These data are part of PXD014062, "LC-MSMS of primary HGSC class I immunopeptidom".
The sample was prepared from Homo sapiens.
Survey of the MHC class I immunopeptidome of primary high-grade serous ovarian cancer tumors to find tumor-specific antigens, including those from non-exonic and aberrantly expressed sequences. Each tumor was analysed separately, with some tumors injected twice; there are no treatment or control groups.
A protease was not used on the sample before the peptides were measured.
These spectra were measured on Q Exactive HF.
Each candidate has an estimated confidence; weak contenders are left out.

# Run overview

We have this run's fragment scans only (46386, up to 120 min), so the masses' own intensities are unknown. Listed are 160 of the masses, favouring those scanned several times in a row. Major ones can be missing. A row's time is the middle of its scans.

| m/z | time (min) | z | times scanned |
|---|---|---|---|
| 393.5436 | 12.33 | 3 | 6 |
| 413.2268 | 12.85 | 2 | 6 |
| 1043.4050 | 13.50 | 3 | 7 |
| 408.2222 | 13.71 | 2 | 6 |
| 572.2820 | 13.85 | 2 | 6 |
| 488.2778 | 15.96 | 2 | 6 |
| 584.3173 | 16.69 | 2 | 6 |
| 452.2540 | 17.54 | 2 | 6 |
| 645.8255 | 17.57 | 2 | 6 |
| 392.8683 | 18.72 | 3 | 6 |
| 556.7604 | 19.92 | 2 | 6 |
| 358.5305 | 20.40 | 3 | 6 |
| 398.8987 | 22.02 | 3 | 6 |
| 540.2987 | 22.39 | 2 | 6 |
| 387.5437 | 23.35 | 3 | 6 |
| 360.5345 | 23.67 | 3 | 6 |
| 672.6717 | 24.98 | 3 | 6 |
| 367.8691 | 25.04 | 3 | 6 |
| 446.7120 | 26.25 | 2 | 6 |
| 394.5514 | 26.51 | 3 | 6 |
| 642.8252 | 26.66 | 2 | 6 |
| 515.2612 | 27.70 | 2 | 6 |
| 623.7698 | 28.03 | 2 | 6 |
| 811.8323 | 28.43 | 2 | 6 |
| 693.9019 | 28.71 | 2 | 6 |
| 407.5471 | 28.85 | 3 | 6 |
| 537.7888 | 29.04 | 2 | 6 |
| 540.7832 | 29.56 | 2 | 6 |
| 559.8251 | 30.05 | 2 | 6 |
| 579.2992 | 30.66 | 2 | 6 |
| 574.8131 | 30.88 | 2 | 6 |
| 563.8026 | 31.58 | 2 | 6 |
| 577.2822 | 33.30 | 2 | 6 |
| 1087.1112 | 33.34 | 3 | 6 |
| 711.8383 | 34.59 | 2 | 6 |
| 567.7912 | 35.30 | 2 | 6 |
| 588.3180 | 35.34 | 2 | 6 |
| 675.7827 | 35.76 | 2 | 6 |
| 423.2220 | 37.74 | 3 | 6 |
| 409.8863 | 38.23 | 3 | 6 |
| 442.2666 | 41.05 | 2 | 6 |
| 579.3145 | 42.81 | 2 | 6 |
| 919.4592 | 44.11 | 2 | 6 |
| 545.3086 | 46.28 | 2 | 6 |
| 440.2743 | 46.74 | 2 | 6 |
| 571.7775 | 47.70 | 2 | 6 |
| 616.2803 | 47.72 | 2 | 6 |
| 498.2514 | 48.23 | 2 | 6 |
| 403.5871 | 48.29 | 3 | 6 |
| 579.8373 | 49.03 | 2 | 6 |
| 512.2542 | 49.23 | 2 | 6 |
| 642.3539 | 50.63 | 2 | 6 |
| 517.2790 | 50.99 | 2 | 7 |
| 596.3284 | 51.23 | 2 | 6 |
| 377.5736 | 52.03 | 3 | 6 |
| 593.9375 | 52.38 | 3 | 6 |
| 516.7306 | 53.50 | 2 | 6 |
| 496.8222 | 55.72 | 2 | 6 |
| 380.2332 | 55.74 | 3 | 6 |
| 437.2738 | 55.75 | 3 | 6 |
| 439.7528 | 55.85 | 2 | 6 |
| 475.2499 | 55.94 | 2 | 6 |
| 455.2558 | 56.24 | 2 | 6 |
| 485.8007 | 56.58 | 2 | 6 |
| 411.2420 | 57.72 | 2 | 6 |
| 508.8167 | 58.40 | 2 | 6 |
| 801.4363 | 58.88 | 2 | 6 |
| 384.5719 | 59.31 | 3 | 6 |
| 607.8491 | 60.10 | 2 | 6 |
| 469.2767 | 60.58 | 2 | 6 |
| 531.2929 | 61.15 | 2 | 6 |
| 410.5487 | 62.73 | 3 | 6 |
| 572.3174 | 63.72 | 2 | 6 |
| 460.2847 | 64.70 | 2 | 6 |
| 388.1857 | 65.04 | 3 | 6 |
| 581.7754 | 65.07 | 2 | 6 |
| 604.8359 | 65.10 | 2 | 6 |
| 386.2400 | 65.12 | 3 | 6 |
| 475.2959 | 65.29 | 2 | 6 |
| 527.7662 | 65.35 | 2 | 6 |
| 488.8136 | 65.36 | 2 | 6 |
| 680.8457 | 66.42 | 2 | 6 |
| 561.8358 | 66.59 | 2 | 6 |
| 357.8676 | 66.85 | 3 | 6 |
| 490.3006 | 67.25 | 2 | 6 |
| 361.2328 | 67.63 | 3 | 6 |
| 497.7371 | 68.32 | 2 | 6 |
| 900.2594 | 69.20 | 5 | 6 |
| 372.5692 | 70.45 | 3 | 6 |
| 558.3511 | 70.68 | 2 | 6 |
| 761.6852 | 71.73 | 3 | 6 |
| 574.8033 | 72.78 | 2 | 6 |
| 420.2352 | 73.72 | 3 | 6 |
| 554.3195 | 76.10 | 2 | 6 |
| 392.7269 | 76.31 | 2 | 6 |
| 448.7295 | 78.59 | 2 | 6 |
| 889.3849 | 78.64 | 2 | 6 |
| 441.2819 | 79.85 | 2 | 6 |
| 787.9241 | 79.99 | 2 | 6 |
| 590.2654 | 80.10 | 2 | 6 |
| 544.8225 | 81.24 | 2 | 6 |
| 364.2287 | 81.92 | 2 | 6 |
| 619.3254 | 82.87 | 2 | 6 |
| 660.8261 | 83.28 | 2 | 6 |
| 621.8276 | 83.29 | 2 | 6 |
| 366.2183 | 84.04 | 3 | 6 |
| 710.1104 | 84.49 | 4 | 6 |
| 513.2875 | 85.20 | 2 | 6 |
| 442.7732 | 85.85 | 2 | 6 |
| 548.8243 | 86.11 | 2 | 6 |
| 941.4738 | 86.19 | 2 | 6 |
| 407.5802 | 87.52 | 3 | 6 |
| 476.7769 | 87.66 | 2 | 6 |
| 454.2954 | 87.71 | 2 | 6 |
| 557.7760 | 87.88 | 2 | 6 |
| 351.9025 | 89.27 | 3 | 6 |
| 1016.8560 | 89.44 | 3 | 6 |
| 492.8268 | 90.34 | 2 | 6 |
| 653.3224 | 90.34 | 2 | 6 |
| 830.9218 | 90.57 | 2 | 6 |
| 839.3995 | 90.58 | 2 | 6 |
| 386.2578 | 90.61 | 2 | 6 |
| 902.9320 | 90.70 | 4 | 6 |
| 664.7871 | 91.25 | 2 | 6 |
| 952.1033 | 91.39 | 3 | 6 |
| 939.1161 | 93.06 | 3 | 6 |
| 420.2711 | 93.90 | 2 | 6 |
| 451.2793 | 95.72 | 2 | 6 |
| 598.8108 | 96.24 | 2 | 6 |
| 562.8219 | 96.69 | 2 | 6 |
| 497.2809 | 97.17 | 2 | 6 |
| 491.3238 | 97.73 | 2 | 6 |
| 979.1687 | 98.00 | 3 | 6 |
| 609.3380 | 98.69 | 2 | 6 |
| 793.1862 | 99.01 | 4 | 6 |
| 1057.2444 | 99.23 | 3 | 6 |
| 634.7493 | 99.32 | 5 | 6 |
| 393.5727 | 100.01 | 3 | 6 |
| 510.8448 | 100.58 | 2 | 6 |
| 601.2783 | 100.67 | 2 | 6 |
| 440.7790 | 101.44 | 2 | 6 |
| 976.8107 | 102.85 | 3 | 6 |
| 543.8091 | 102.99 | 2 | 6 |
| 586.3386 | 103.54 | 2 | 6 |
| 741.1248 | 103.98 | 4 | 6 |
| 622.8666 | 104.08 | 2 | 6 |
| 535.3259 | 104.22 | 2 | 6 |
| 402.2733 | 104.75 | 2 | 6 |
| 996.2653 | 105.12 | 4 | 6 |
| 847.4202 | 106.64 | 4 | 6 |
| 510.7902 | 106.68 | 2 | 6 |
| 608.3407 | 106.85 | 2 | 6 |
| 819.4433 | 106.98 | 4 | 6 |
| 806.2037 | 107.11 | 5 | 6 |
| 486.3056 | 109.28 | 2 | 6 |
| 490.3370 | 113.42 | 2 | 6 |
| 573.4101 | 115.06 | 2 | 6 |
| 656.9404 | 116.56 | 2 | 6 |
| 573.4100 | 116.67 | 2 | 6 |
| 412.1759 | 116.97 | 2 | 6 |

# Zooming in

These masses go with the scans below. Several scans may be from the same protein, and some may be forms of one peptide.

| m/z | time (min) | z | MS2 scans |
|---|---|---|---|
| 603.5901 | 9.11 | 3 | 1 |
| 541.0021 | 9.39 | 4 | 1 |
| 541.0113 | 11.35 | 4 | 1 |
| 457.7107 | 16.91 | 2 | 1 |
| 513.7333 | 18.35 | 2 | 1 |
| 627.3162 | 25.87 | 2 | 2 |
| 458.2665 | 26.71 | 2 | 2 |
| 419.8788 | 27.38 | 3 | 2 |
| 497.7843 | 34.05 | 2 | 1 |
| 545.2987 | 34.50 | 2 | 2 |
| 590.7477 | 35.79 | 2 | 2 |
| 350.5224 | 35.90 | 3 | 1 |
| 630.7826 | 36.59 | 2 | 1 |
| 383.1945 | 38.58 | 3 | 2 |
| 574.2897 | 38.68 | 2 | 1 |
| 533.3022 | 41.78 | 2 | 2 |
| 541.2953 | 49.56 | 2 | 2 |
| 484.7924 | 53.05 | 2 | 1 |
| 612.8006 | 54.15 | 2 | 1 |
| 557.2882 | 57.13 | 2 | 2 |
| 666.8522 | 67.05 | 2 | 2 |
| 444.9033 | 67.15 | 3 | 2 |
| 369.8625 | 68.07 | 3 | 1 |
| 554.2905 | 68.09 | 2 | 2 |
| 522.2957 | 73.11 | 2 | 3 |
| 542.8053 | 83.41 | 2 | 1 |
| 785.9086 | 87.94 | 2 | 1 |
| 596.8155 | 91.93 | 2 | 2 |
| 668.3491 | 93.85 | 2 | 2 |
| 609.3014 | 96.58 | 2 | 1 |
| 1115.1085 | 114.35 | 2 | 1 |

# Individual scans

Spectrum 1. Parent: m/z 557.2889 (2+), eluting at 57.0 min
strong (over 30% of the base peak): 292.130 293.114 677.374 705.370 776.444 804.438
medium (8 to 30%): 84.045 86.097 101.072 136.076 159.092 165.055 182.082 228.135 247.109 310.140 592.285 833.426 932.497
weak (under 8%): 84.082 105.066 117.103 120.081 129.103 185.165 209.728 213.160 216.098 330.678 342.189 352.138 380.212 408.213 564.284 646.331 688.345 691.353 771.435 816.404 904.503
Sequence: GQRSYLVQY 99%
Matched peaks: imm. Q-NH3 84.045; imm. L/I 86.097; imm. Q 101.072; imm. Y 136.076; y1 182.082; internal-LV-CO 185.165; internal-LV 213.160; internal-VQ 228.135; y2-H2O 292.130; y2-NH3 293.114; y2 310.140; b3 342.189; b5 592.285; a6 677.374; b6-NH3 688.345; b6 705.370; a7 776.444; b7 804.438; a8 904.503; b8 932.497

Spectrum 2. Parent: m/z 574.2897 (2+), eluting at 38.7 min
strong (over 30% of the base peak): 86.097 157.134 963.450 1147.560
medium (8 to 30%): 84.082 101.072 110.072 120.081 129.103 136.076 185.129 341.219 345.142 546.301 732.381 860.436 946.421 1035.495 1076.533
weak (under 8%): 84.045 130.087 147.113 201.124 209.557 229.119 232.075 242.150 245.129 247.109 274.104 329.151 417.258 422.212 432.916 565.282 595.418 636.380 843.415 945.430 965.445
Sequence: AICQWERNK 99%
Matched peaks: imm. E-H2O 84.045; imm. K-NH3 84.082; imm. L/I 86.097; imm. Q 101.072; y1-H2O 129.103; y1-NH3 130.087; y1 147.113; a2 157.134; b2 185.129; internal-CQ 232.075; y3 417.258; y6-NH3^2 422.212; y4 546.301; parent-H2O^2 565.282; y5 732.381; y6-NH3 843.415; y6 860.436; y7-H2O 945.430; y7-NH3 946.421; y7 963.450; y8 1076.533

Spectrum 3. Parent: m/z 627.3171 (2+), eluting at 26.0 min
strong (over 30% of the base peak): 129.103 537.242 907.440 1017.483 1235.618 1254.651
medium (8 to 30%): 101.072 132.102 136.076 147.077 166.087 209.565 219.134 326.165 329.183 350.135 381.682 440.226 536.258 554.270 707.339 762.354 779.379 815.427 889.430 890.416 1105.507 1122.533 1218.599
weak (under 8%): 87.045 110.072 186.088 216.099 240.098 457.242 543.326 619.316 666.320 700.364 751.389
Sequence: QPRGDPQQQSI 98%
Matched peaks: a1 101.072; y1 132.102; internal-QS 216.099; y2 219.134; b6^2 326.165; y3-H2O 329.183; b7-NH3^2 381.682; y4-H2O 457.242; b5-H2O 536.258; b5-NH3 537.242; b5 554.270; y6 700.364; a7 751.389; b7-NH3 762.354; b7 779.379; b8-H2O 889.430; b8-NH3 890.416; b8 907.440; b9-H2O 1017.483; b10-NH3 1105.507; b10 1122.533

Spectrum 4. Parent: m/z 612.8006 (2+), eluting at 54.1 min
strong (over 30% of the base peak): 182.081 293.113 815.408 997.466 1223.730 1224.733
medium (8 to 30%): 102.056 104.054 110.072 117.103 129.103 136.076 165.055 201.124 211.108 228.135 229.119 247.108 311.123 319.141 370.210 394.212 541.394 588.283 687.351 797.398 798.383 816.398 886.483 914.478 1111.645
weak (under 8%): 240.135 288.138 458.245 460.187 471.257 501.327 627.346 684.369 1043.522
Sequence: VQKDGVGMVEY 99%
Matched peaks: imm. E 102.056; imm. M 104.054; imm. Y 136.076; y1 182.081; internal-VE-CO 201.124; b2-NH3 211.108; b2 228.135; internal-VE 229.119; internal-VGM 288.138; y2-H2O 293.113; y2 311.123; b4 471.257; b6 627.346; b7 684.369; b8-H2O 797.398; b8-NH3 798.383; b8 815.408; a9 886.483; b9 914.478; y9 997.466; b10 1043.522

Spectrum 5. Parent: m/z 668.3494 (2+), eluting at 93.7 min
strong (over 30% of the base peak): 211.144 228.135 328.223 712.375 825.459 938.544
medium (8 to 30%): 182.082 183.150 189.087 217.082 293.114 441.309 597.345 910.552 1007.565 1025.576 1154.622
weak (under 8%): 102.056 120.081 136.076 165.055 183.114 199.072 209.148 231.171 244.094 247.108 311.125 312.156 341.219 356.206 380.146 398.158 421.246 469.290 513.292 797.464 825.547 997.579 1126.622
Sequence: RQALQDLLSEY 99%
Matched peaks: imm. E 102.056; imm. Y 136.076; y1 182.082; internal-SE-CO 189.087; internal-SE-H2O 199.072; internal-SE 217.082; internal-QD 244.094; y2-H2O 293.114; y2 311.125; b3 356.206; y3-H2O 380.146; y3 398.158; b4 469.290; b9^2 513.292; b5 597.345; b6 712.375; a7 797.464; b7 825.459; a8 910.552; b8 938.544; a9 997.579; b9-H2O 1007.565; b9 1025.576; a10 1126.622; b10 1154.622

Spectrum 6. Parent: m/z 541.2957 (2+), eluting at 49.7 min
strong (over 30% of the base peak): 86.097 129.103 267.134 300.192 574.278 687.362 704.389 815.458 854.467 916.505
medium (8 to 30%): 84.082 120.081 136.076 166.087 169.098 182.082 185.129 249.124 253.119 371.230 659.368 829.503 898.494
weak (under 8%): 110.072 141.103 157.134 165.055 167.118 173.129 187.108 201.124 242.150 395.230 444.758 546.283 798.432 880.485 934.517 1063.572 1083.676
Sequence: RMQSALKTF 98%
Matched peaks: imm. K-NH3 84.082; imm. L/I 86.097; imm. F 120.081; internal-AL-CO 157.134; y1 166.087; internal-AL 185.129; y2-H2O 249.124; y2 267.134; y3 395.230; a5 546.283; b5 574.278; a6 659.368; b6 687.362; b7-NH3 798.432; b7 815.458; b8-H2O 898.494; b8 916.505

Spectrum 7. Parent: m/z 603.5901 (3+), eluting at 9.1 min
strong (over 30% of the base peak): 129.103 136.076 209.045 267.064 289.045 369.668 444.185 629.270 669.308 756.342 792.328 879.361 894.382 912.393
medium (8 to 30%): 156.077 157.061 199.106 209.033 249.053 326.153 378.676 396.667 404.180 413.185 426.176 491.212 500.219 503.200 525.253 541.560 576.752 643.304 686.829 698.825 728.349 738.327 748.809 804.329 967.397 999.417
Sequence: RHGSSSGSSSSYGQHGSGS 90%
Matched peaks: imm. Y 136.076; b7-H2O^2 326.153; b8-H2O^2 369.668; b8^2 378.676; y8^2 396.667; b9-H2O^2 413.185; y5-H2O 426.176; y5 444.185; b11-H2O^2 500.219; b5 525.253; y7 629.270; b7 669.308; a8 728.349; b8-H2O 738.327; b8 756.342; y8 792.328; y9 879.361; b10-H2O 912.393; b11-H2O 999.417

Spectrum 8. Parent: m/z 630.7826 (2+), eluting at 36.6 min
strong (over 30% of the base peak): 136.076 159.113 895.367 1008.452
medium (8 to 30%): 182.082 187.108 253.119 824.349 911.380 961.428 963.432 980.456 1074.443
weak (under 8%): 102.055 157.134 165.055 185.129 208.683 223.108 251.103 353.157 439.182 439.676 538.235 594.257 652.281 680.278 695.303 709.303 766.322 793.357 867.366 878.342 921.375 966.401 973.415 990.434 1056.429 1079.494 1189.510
Sequence: SQHQGGGGGELAY 99%
Matched peaks: imm. E 102.055; imm. Y 136.076; internal-LA-CO 157.134; y1 182.082; internal-LA 185.129; y2 253.119; b3 353.157; b10-H2O^2 439.182; b10-NH3^2 439.676; b5 538.235; b7 652.281; b8 709.303; b9 766.322; b10-NH3 878.342; b10 895.367; a11 980.456; b11-H2O 990.434; b11 1008.452; b12 1079.494

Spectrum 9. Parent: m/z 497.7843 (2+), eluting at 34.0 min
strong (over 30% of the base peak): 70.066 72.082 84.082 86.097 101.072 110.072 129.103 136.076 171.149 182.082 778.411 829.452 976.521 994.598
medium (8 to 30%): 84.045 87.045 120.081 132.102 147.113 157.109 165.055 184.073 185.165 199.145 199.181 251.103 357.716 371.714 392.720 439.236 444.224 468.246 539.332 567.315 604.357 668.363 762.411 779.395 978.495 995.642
Sequence: VVQTVKASY 99%
Matched peaks: imm. V 72.082; imm. Q-NH3 84.045; imm. K-NH3 84.082; imm. Q 101.072; imm. Y 136.076; a2 171.149; y1 182.082; b2 199.145; y2-H2O 251.103; y4 468.246; y5 567.315; y6 668.363; y7-H2O 778.411; y7-NH3 779.395

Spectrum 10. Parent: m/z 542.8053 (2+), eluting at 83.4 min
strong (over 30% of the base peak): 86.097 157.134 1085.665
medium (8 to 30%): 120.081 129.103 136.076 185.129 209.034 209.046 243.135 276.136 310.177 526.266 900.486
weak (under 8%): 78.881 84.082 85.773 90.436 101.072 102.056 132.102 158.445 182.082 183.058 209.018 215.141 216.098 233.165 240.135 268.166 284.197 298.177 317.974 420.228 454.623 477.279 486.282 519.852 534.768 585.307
Sequence: ALTTIFQKY 98%
Matched peaks: imm. K-NH3 84.082; imm. L/I 86.097; imm. Q 101.072; imm. F 120.081; imm. Y 136.076; a2 157.134; y1 182.082; b2 185.129; internal-LT 215.141; b3-H2O 268.166; internal-FQ 276.136; y2 310.177; y3-H2O 420.228; y4 585.307; y7 900.486

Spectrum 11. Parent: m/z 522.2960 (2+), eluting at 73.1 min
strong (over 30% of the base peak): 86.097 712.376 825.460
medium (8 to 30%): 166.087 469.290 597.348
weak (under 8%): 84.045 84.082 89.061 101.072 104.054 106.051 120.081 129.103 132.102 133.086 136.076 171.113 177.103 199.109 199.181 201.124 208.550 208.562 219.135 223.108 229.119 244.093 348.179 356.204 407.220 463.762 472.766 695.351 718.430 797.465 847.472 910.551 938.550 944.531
Compared with scan 5, this peptide measures about 292.11 Da lighter. The peaks in common include that scan's b3, b4, b5, b6, b7 and b8. Shifted by that mass: scan 5's y3 to 106.051 (y1 here).
Sequence: RQALQDLLS 99%
Matched peaks: imm. Q-NH3 84.045; imm. L/I 86.097; imm. Q 101.072; y1 106.051; y2-H2O 201.124; y2 219.135; internal-DL 229.119; internal-QD 244.093; b6-NH3^2 348.179; b3 356.204; b4 469.290; b5 597.348; b6-NH3 695.351; b6 712.376; a7 797.465; b7 825.460; a8 910.551; b8 938.550

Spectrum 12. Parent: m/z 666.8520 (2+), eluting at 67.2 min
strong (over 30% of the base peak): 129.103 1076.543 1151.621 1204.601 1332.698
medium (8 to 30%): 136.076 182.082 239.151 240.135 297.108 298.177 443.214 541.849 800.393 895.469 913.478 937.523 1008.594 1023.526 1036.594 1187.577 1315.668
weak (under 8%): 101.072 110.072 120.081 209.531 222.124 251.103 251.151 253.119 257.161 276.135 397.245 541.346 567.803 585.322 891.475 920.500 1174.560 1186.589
Sequence: KQYIRTFVDY 99%
Matched peaks: imm. Q 101.072; imm. F 120.081; imm. Y 136.076; y1 182.082; b2-H2O 239.151; b2-NH3 240.135; b2 257.161; y2 297.108; b9-NH3^2 567.803; y6 800.393; y7-H2O 895.469; y7 913.478; b7-NH3 920.500; b7 937.523; a8 1008.594; b8 1036.594; y8 1076.543; b9 1151.621; y9-H2O 1186.589; y9-NH3 1187.577; y9 1204.601; parent 1332.698

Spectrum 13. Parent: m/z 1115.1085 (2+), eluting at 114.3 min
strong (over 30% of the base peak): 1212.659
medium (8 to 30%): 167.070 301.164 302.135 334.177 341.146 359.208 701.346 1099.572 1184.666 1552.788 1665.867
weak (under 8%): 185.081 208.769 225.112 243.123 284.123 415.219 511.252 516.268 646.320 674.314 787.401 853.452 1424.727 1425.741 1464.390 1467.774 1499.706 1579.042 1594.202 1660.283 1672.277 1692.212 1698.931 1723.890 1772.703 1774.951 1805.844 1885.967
Sequence: [Acetyl]-TSALTQGLERIPDQLGYLVL 99%
Matched peaks: b3-H2O 284.123; b3 302.135; internal-LGY 334.177; internal-PDQ 341.146; b4 415.219; internal-PDQLG 511.252; b5 516.268; internal-PDQLGY 674.314; b7 701.346; b10 1099.572; a11 1184.666; b11 1212.659; b13 1424.727; b13+i 1425.741; b14 1552.788; b15 1665.867; b17 1885.967

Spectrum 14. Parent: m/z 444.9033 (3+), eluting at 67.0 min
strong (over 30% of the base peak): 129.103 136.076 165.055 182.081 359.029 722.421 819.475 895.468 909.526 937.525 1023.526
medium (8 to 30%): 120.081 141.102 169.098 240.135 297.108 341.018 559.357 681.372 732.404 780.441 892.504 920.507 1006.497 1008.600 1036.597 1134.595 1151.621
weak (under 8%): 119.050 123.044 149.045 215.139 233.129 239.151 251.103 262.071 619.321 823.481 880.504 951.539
The same neutral mass as scan 12, at another charge and at about the same time. The peaks in common include that scan's b7, b8, b9, y1 and y2.
Sequence: KQYIRTFVDY 90%
Matched peaks: imm. F 120.081; imm. Y 136.076; y1 182.081; b2-H2O 239.151; b2-NH3 240.135; y2 297.108; y7-H2O 895.468; a7 909.526; b7-NH3 920.507; b7 937.525; a8 1008.600; b8 1036.597; b9-NH3 1134.595; b9 1151.621

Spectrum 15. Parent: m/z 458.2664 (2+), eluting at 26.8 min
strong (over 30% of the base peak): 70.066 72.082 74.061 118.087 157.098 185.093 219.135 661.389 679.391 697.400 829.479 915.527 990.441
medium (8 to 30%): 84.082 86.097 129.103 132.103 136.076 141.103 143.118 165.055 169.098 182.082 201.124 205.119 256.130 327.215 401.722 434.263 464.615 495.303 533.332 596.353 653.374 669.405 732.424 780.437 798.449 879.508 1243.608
Sequence: AVRPATTTV 99%
Matched peaks: imm. P 70.066; imm. V 72.082; imm. T 74.061; y1 118.087; a2 143.118; y2-H2O 201.124; y2 219.135; b3 327.215; b5 495.303; b6 596.353; a7 669.405; b7-H2O 679.391; b7 697.400; b8-H2O 780.437; b8 798.449; parent 915.527

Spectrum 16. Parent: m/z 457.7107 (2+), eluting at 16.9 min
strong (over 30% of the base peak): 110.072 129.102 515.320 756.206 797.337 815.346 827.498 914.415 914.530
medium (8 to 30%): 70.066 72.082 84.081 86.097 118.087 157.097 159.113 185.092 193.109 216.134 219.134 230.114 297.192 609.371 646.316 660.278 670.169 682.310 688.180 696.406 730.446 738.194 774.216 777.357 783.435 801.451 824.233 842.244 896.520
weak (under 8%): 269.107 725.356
Sequence: HMREAGDV 98%
Matched peaks: imm. V 72.082; imm. H 110.072; y1 118.087; b2 269.107; y6 646.316; b6 682.310; y7 777.357; b7 797.337; parent 914.415
Apparently also in the isolation window: SPSKPAKSL (2+), giving b2 185.092; y2 219.134; y5 515.320; b7 696.406; y7 730.446; b8 783.435; y8 827.498

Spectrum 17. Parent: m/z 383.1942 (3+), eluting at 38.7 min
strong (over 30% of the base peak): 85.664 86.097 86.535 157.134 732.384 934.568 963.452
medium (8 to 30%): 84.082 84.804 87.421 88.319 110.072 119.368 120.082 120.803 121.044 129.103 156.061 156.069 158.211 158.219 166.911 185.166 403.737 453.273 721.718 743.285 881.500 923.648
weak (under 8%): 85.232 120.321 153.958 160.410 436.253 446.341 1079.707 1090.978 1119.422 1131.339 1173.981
Sequence: AICQWERNK 80%
Matched peaks: imm. K-NH3 84.082; imm. L/I 86.097; y1-H2O 129.103; a2 157.134; y5 732.384; y7 963.452

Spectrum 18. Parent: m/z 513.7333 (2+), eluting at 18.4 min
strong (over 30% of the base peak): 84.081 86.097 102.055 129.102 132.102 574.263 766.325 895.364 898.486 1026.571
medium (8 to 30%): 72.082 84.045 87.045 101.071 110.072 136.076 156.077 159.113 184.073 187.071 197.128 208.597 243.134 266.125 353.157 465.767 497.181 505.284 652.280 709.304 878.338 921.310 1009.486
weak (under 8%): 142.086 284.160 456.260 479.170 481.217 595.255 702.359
Compared with scan 8, this peptide measures about 234.10 Da lighter. Shared peaks include that scan's b3, b7, b8, b9 and b10.
Sequence: SQHQGGGGGEL 99%
Matched peaks: imm. E-H2O 84.045; imm. L/I 86.097; imm. Q 101.071; imm. E 102.055; imm. H 110.072; y1 132.102; y2-H2O 243.134; b3 353.157; b4 481.217; b6 595.255; b7 652.280; b8 709.304; b9 766.325; b10-NH3 878.338; b10 895.364

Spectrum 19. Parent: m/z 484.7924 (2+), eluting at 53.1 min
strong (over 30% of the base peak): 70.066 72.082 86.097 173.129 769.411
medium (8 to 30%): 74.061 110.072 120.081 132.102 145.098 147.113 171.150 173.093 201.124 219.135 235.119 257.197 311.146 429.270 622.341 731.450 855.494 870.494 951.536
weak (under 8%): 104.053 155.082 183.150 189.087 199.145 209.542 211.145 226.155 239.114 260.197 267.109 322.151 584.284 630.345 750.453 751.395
Sequence: LPKPVNTSL 99%
Matched peaks: imm. P 70.066; imm. V 72.082; imm. T 74.061; imm. L/I 86.097; y1 132.102; a2 183.150; y2-H2O 201.124; b2 211.145; y2 219.135; y6 630.345; b7 750.453; y8 855.494

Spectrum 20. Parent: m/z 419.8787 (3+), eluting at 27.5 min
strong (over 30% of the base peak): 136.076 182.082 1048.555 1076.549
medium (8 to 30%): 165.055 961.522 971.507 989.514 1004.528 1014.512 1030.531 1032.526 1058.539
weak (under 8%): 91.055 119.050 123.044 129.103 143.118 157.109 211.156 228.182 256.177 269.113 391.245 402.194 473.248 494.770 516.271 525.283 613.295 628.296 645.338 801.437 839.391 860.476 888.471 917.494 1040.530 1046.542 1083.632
Sequence: RVYPERSTSY 99%
Matched peaks: imm. Y 136.076; y1 182.082; a2 228.182; b2 256.177; y2 269.113; a3 391.245; y5 613.295; b5 645.338; b6 801.437; y7 839.391; a7 860.476; b7 888.471; a8 961.522; b8-H2O 971.507; b8 989.514; a9 1048.555; b9-H2O 1058.539; b9 1076.549

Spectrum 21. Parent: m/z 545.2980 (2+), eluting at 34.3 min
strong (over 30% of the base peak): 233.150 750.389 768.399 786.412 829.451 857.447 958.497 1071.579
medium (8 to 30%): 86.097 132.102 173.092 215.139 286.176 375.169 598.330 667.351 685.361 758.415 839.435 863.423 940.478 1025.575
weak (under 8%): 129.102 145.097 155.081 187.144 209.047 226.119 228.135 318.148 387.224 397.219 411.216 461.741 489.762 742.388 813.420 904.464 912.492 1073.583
Sequence: RPVASSSTATL 99%
Matched peaks: imm. L/I 86.097; y1 132.102; internal-TA-CO 145.097; internal-TA-H2O 155.081; internal-TA 173.092; y2-H2O 215.139; y2 233.150; y3-H2O 286.176; y4-H2O 387.224; b6 598.330; b7-H2O 667.351; b7 685.361; a8 758.415; b8-H2O 768.399; b8 786.412; a9 829.451; b9-H2O 839.435; b9 857.447; b10-H2O 940.478; b10 958.497

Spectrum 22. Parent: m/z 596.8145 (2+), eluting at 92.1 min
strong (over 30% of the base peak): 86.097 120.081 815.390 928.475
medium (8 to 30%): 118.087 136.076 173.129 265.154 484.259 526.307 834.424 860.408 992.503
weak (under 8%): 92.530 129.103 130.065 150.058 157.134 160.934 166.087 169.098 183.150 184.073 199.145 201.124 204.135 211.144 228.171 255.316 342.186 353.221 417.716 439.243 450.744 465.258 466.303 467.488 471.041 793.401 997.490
Sequence: SILDRDDIFV 80%
Matched peaks: imm. L/I 86.097; y1 118.087; imm. F 120.081; a2 173.129; b2 201.124; y2 265.154; b7 815.390; b8 928.475; y8 992.503

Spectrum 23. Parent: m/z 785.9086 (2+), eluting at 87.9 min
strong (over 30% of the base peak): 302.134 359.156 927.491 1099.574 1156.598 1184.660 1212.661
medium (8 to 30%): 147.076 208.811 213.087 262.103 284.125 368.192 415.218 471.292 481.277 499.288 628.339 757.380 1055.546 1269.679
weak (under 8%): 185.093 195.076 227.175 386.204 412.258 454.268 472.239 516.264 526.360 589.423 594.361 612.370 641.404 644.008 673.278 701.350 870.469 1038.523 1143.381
Relative to scan 13, this peptide measures about 658.40 Da lighter. Shared peaks include that scan's b3, b4, b5, b7, b10 and b11.
Sequence: [Acetyl]-TSALTQGLERIPDQ 99%
Matched peaks: y1 147.076; b2-H2O 213.087; y2 262.103; b3-H2O 284.125; b3 302.134; y3 359.156; b4 415.218; y4 472.239; b5 516.264; y5 628.339; b7 701.350; y6 757.380; y7 870.469; y8 927.491; y9-NH3 1038.523; y9 1055.546; b10 1099.574; y10 1156.598; a11 1184.660; b11 1212.661; y11 1269.679

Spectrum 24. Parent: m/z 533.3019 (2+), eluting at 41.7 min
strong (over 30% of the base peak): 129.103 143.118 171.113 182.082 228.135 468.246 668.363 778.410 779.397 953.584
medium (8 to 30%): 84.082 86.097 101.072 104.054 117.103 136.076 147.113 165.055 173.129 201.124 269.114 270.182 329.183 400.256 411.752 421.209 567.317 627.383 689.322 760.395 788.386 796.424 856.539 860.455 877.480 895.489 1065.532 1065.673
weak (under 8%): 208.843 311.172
Against scan 9, this peptide measures about 71.04 Da heavier. The peaks in common include scan 9's y1, y4, y5 and y6. Shifted by that mass: that scan's b2 to 270.182 (b3 here).
Sequence: AVVQTVKASY 99%
Matched peaks: imm. K-NH3 84.082; imm. Q 101.072; imm. Y 136.076; a2 143.118; b2 171.113; internal-TV-CO 173.129; y1 182.082; internal-TV 201.124; internal-VQ 228.135; y2 269.114; b3 270.182; internal-VQT-H2O 311.172; internal-VQT 329.183; internal-TVKA 400.256; y4 468.246; y5 567.317; y6 668.363; y7-H2O 778.410; y7-NH3 779.397; y7 796.424; y8-H2O 877.480; y8 895.489

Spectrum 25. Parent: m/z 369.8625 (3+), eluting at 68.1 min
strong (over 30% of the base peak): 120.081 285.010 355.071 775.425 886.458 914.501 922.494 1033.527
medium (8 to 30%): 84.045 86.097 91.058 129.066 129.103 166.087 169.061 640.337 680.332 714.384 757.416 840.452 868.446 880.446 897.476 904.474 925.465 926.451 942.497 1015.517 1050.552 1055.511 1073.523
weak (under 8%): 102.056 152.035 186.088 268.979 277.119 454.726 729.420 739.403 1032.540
Sequence: GQCRLRVEF 98%
Matched peaks: imm. E-H2O 84.045; imm. L/I 86.097; imm. E 102.056; imm. F 120.081; y1 166.087; b2-NH3 169.061; b2 186.088; y2-H2O 277.119; b6 714.384; a8 914.501; y7 922.494; b8-NH3 925.465; b8 942.497; y8-H2O 1032.540; y8-NH3 1033.527; y8 1050.552

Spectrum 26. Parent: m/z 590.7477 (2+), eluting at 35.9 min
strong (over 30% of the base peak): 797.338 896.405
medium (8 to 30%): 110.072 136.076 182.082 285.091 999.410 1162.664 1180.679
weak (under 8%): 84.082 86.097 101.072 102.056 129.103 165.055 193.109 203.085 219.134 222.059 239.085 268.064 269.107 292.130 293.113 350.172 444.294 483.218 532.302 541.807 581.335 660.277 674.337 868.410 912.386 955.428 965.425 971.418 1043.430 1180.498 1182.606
Against scan 16, this peptide measures about 266.07 Da heavier. The peaks in common include scan 16's b2 and b7. Shifted by that mass: that scan's y6 to 912.386 (y8 here), y7 to 1043.430 (y9 here).
Sequence: HMREAGDVCY 99%
Matched peaks: imm. E 102.056; imm. H 110.072; imm. Y 136.076; y1 182.082; internal-VC 203.085; b2 269.107; y2 285.091; b7 797.338; a8 868.410; b8 896.405; y8 912.386; a9 971.418; b9 999.410; y9 1043.430

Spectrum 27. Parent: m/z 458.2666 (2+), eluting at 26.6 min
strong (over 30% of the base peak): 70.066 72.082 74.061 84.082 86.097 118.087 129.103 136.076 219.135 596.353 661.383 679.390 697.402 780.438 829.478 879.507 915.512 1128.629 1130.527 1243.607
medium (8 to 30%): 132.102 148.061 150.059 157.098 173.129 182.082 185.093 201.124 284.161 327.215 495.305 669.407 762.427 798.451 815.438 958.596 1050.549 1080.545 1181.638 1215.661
Same precursor as scan 15 and at about the same time. The peaks in common include scan 15's b3, b5, b6, b7, b8, y1 and y2.
Sequence: AVRPATTTV 99%
Matched peaks: imm. P 70.066; imm. V 72.082; imm. T 74.061; y1 118.087; y2-H2O 201.124; y2 219.135; b3 327.215; b5 495.305; b6 596.353; a7 669.407; b7-H2O 679.390; b7 697.402; b8-H2O 780.438; b8 798.451

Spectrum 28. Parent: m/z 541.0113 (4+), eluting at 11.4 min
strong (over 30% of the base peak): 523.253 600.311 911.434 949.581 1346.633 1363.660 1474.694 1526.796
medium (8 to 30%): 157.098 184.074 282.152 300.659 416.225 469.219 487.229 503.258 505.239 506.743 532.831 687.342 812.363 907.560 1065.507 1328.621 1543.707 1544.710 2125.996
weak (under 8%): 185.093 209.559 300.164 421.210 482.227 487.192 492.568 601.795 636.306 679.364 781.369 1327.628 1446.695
Sequence: RQSLGHGQHGSGSGQSPSPSRG 90%
Matched peaks: y6^2 300.659; y4 416.225; y5 503.258; y6 600.311; b12^2 601.795; b13-H2O^2 636.306; b6 679.364; y7 687.342; b16^2 781.369; b14-H2O 1328.621; b14 1346.633; a15 1446.695; b15 1474.694; b16-H2O 1543.707; b16-NH3 1544.710

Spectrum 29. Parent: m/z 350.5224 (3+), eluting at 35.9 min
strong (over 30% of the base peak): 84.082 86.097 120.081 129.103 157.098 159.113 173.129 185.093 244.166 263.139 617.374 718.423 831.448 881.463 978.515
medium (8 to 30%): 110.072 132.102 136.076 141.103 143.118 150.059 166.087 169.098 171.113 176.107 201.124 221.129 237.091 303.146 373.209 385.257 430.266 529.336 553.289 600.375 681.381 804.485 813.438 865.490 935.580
Sequence: APAEKHLHF 99%
Matched peaks: imm. K-NH3 84.082; imm. L/I 86.097; imm. H 110.072; imm. F 120.081; a2 141.103; y1 166.087; b2 169.098; y2 303.146; y4 553.289; y5 681.381; y7 881.463; y8 978.515

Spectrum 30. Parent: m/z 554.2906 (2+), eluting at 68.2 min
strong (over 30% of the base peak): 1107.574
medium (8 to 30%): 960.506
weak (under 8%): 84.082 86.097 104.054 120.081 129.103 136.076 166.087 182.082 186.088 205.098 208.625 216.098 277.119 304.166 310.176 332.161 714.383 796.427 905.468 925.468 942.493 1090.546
The same neutral mass as scan 25, in a different charge state and at about the same time. Recurring here: that scan's b2, b6, b8 and y1.
Sequence: GQCRLRVEF 90%
Matched peaks: imm. L/I 86.097; imm. F 120.081; y1 166.087; b2 186.088; y2-H2O 277.119; b6 714.383; b7-NH3 796.427; y7-NH3 905.468; b8-NH3 925.468; b8 942.493; parent 1107.574

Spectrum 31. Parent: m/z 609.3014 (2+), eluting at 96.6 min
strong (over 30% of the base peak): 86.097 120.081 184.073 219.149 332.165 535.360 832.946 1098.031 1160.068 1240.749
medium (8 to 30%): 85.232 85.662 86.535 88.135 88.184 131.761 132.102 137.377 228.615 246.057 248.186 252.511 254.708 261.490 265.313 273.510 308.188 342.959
Sequence: unknown

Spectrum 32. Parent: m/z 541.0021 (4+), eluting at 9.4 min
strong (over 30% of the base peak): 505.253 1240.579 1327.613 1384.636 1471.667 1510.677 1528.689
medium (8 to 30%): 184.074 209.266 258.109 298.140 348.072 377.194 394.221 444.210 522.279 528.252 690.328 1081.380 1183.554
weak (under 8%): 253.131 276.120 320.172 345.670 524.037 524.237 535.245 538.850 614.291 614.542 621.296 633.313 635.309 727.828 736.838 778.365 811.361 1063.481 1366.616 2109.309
Sequence: RYGQQGSGSGQSPSRGRHGSD 99%
Matched peaks: b4^2 253.131; b2 320.172; b6^2 345.670; b3 377.194; b4 505.253; y10^2 528.252; b5 633.313; b6 690.328; y15-NH3^2 727.828; y11 1183.554; y12 1240.579; y13 1327.613; y14-H2O 1366.616; y14 1384.636; y15 1471.667; y16-H2O 1510.677; y16 1528.689

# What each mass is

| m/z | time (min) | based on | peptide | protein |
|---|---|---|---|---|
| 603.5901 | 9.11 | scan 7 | RHGSSSGSSSSYGQHGSGS | HRNR, a contaminant |
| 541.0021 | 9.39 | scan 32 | RYGQQGSGSGQSPSRGRHGSD | HRNR, a contaminant |
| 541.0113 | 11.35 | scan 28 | RQSLGHGQHGSGSGQSPSPSRG | HRNR, a contaminant |
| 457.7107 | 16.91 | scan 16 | HMREAGDV | SRSF9 (or a close relative) |
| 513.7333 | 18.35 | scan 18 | SQHQGGGGGEL | CTNNA1 |
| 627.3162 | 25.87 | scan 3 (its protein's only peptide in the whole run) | QPRGDPQQQSI | QRICH1 (rests on one peptide) |
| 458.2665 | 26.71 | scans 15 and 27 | AVRPATTTV | PTPN23 |
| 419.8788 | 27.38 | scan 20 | RVYPERSTSY | SRSF9 |
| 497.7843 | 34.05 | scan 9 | VVQTVKASY | CTNNA1 |
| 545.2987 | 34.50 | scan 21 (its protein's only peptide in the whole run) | RPVASSSTATL | HIPK3 (rests on one peptide) |
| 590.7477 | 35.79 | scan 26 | HMREAGDVCY | SRSF9 (or a close relative) |
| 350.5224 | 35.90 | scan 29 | APAEKHLHF | VWA1 |
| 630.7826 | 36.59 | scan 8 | SQHQGGGGGELAY | CTNNA1 |
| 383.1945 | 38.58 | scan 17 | AICQWERNK (uncertain) | ABHD2, if the peptide is right |
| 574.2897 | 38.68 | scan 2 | AICQWERNK | ABHD2 |
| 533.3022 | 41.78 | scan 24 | AVVQTVKASY | CTNNA1 |
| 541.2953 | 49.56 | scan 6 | RMQSALKTF | UPF1 |
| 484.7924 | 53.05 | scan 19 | LPKPVNTSL | RPRD2 |
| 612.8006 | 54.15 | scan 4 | VQKDGVGMVEY | SRSF9 |
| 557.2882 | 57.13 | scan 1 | GQRSYLVQY | UPF1 |
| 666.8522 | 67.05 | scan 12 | KQYIRTFVDY | ABHD2 |
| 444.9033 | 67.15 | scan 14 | KQYIRTFVDY | ABHD2 |
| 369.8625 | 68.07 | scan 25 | GQCRLRVEF | SRSF9 |
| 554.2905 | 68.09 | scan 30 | GQCRLRVEF | SRSF9 |
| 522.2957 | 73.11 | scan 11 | RQALQDLLS | CTNNA1 (or a close relative) |
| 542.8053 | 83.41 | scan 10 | ALTTIFQKY | VPS53 |
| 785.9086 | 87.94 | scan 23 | [Acetyl]-TSALTQGLERIPDQ | LAMTOR4 |
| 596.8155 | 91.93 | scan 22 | SILDRDDIFV (uncertain) | USP11, if the peptide is right |
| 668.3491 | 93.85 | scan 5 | RQALQDLLSEY | CTNNA1 (or a close relative) |
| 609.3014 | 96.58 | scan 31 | unknown | - |
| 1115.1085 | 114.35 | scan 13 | [Acetyl]-TSALTQGLERIPDQLGYLVL | LAMTOR4 |

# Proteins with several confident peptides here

- Scans 1 and 6: 2 peptides of Regulator of nonsense transcripts 1 (UPF1, Q92900). These scans cover residues 433-441 and 809-817 of its 1129 residues.
- Scans 2, 12 and 14: 2 peptides of Monoacylglycerol lipase ABHD2 (ABHD2, P08910). These scans cover residues 140-149 and 403-411 of its 425 residues. Scan 17 may belong here too.
- Scans 4, 16, 20, 25, 26 and 30: 5 peptides of Serine/arginine-rich splicing factor 9 (SRSF9, Q13242). These scans cover residues 78-86, 130-139, 142-152 and 181-190 of its 221 residues. 2 of the peptides could also come from a close relative.
- Scans 5, 8, 9, 11, 18 and 24: 6 peptides of Catenin alpha-1 (CTNNA1, P35221). These scans cover residues 268-280, 341-351 and 828-837 of its 906 residues. 2 of the peptides could also come from a close relative.
- Scans 7, 28 and 32: 3 peptides of Hornerin (HRNR, Q86YZ3), a common contaminant. These scans cover residues 648-668, 991-1012 and 1442-1460 of its 2850 residues.
- Scans 13 and 23: 2 peptides of Ragulator complex protein LAMTOR4 (LAMTOR4, Q0VGL1). These scans cover residues 2-21 of its 99 residues.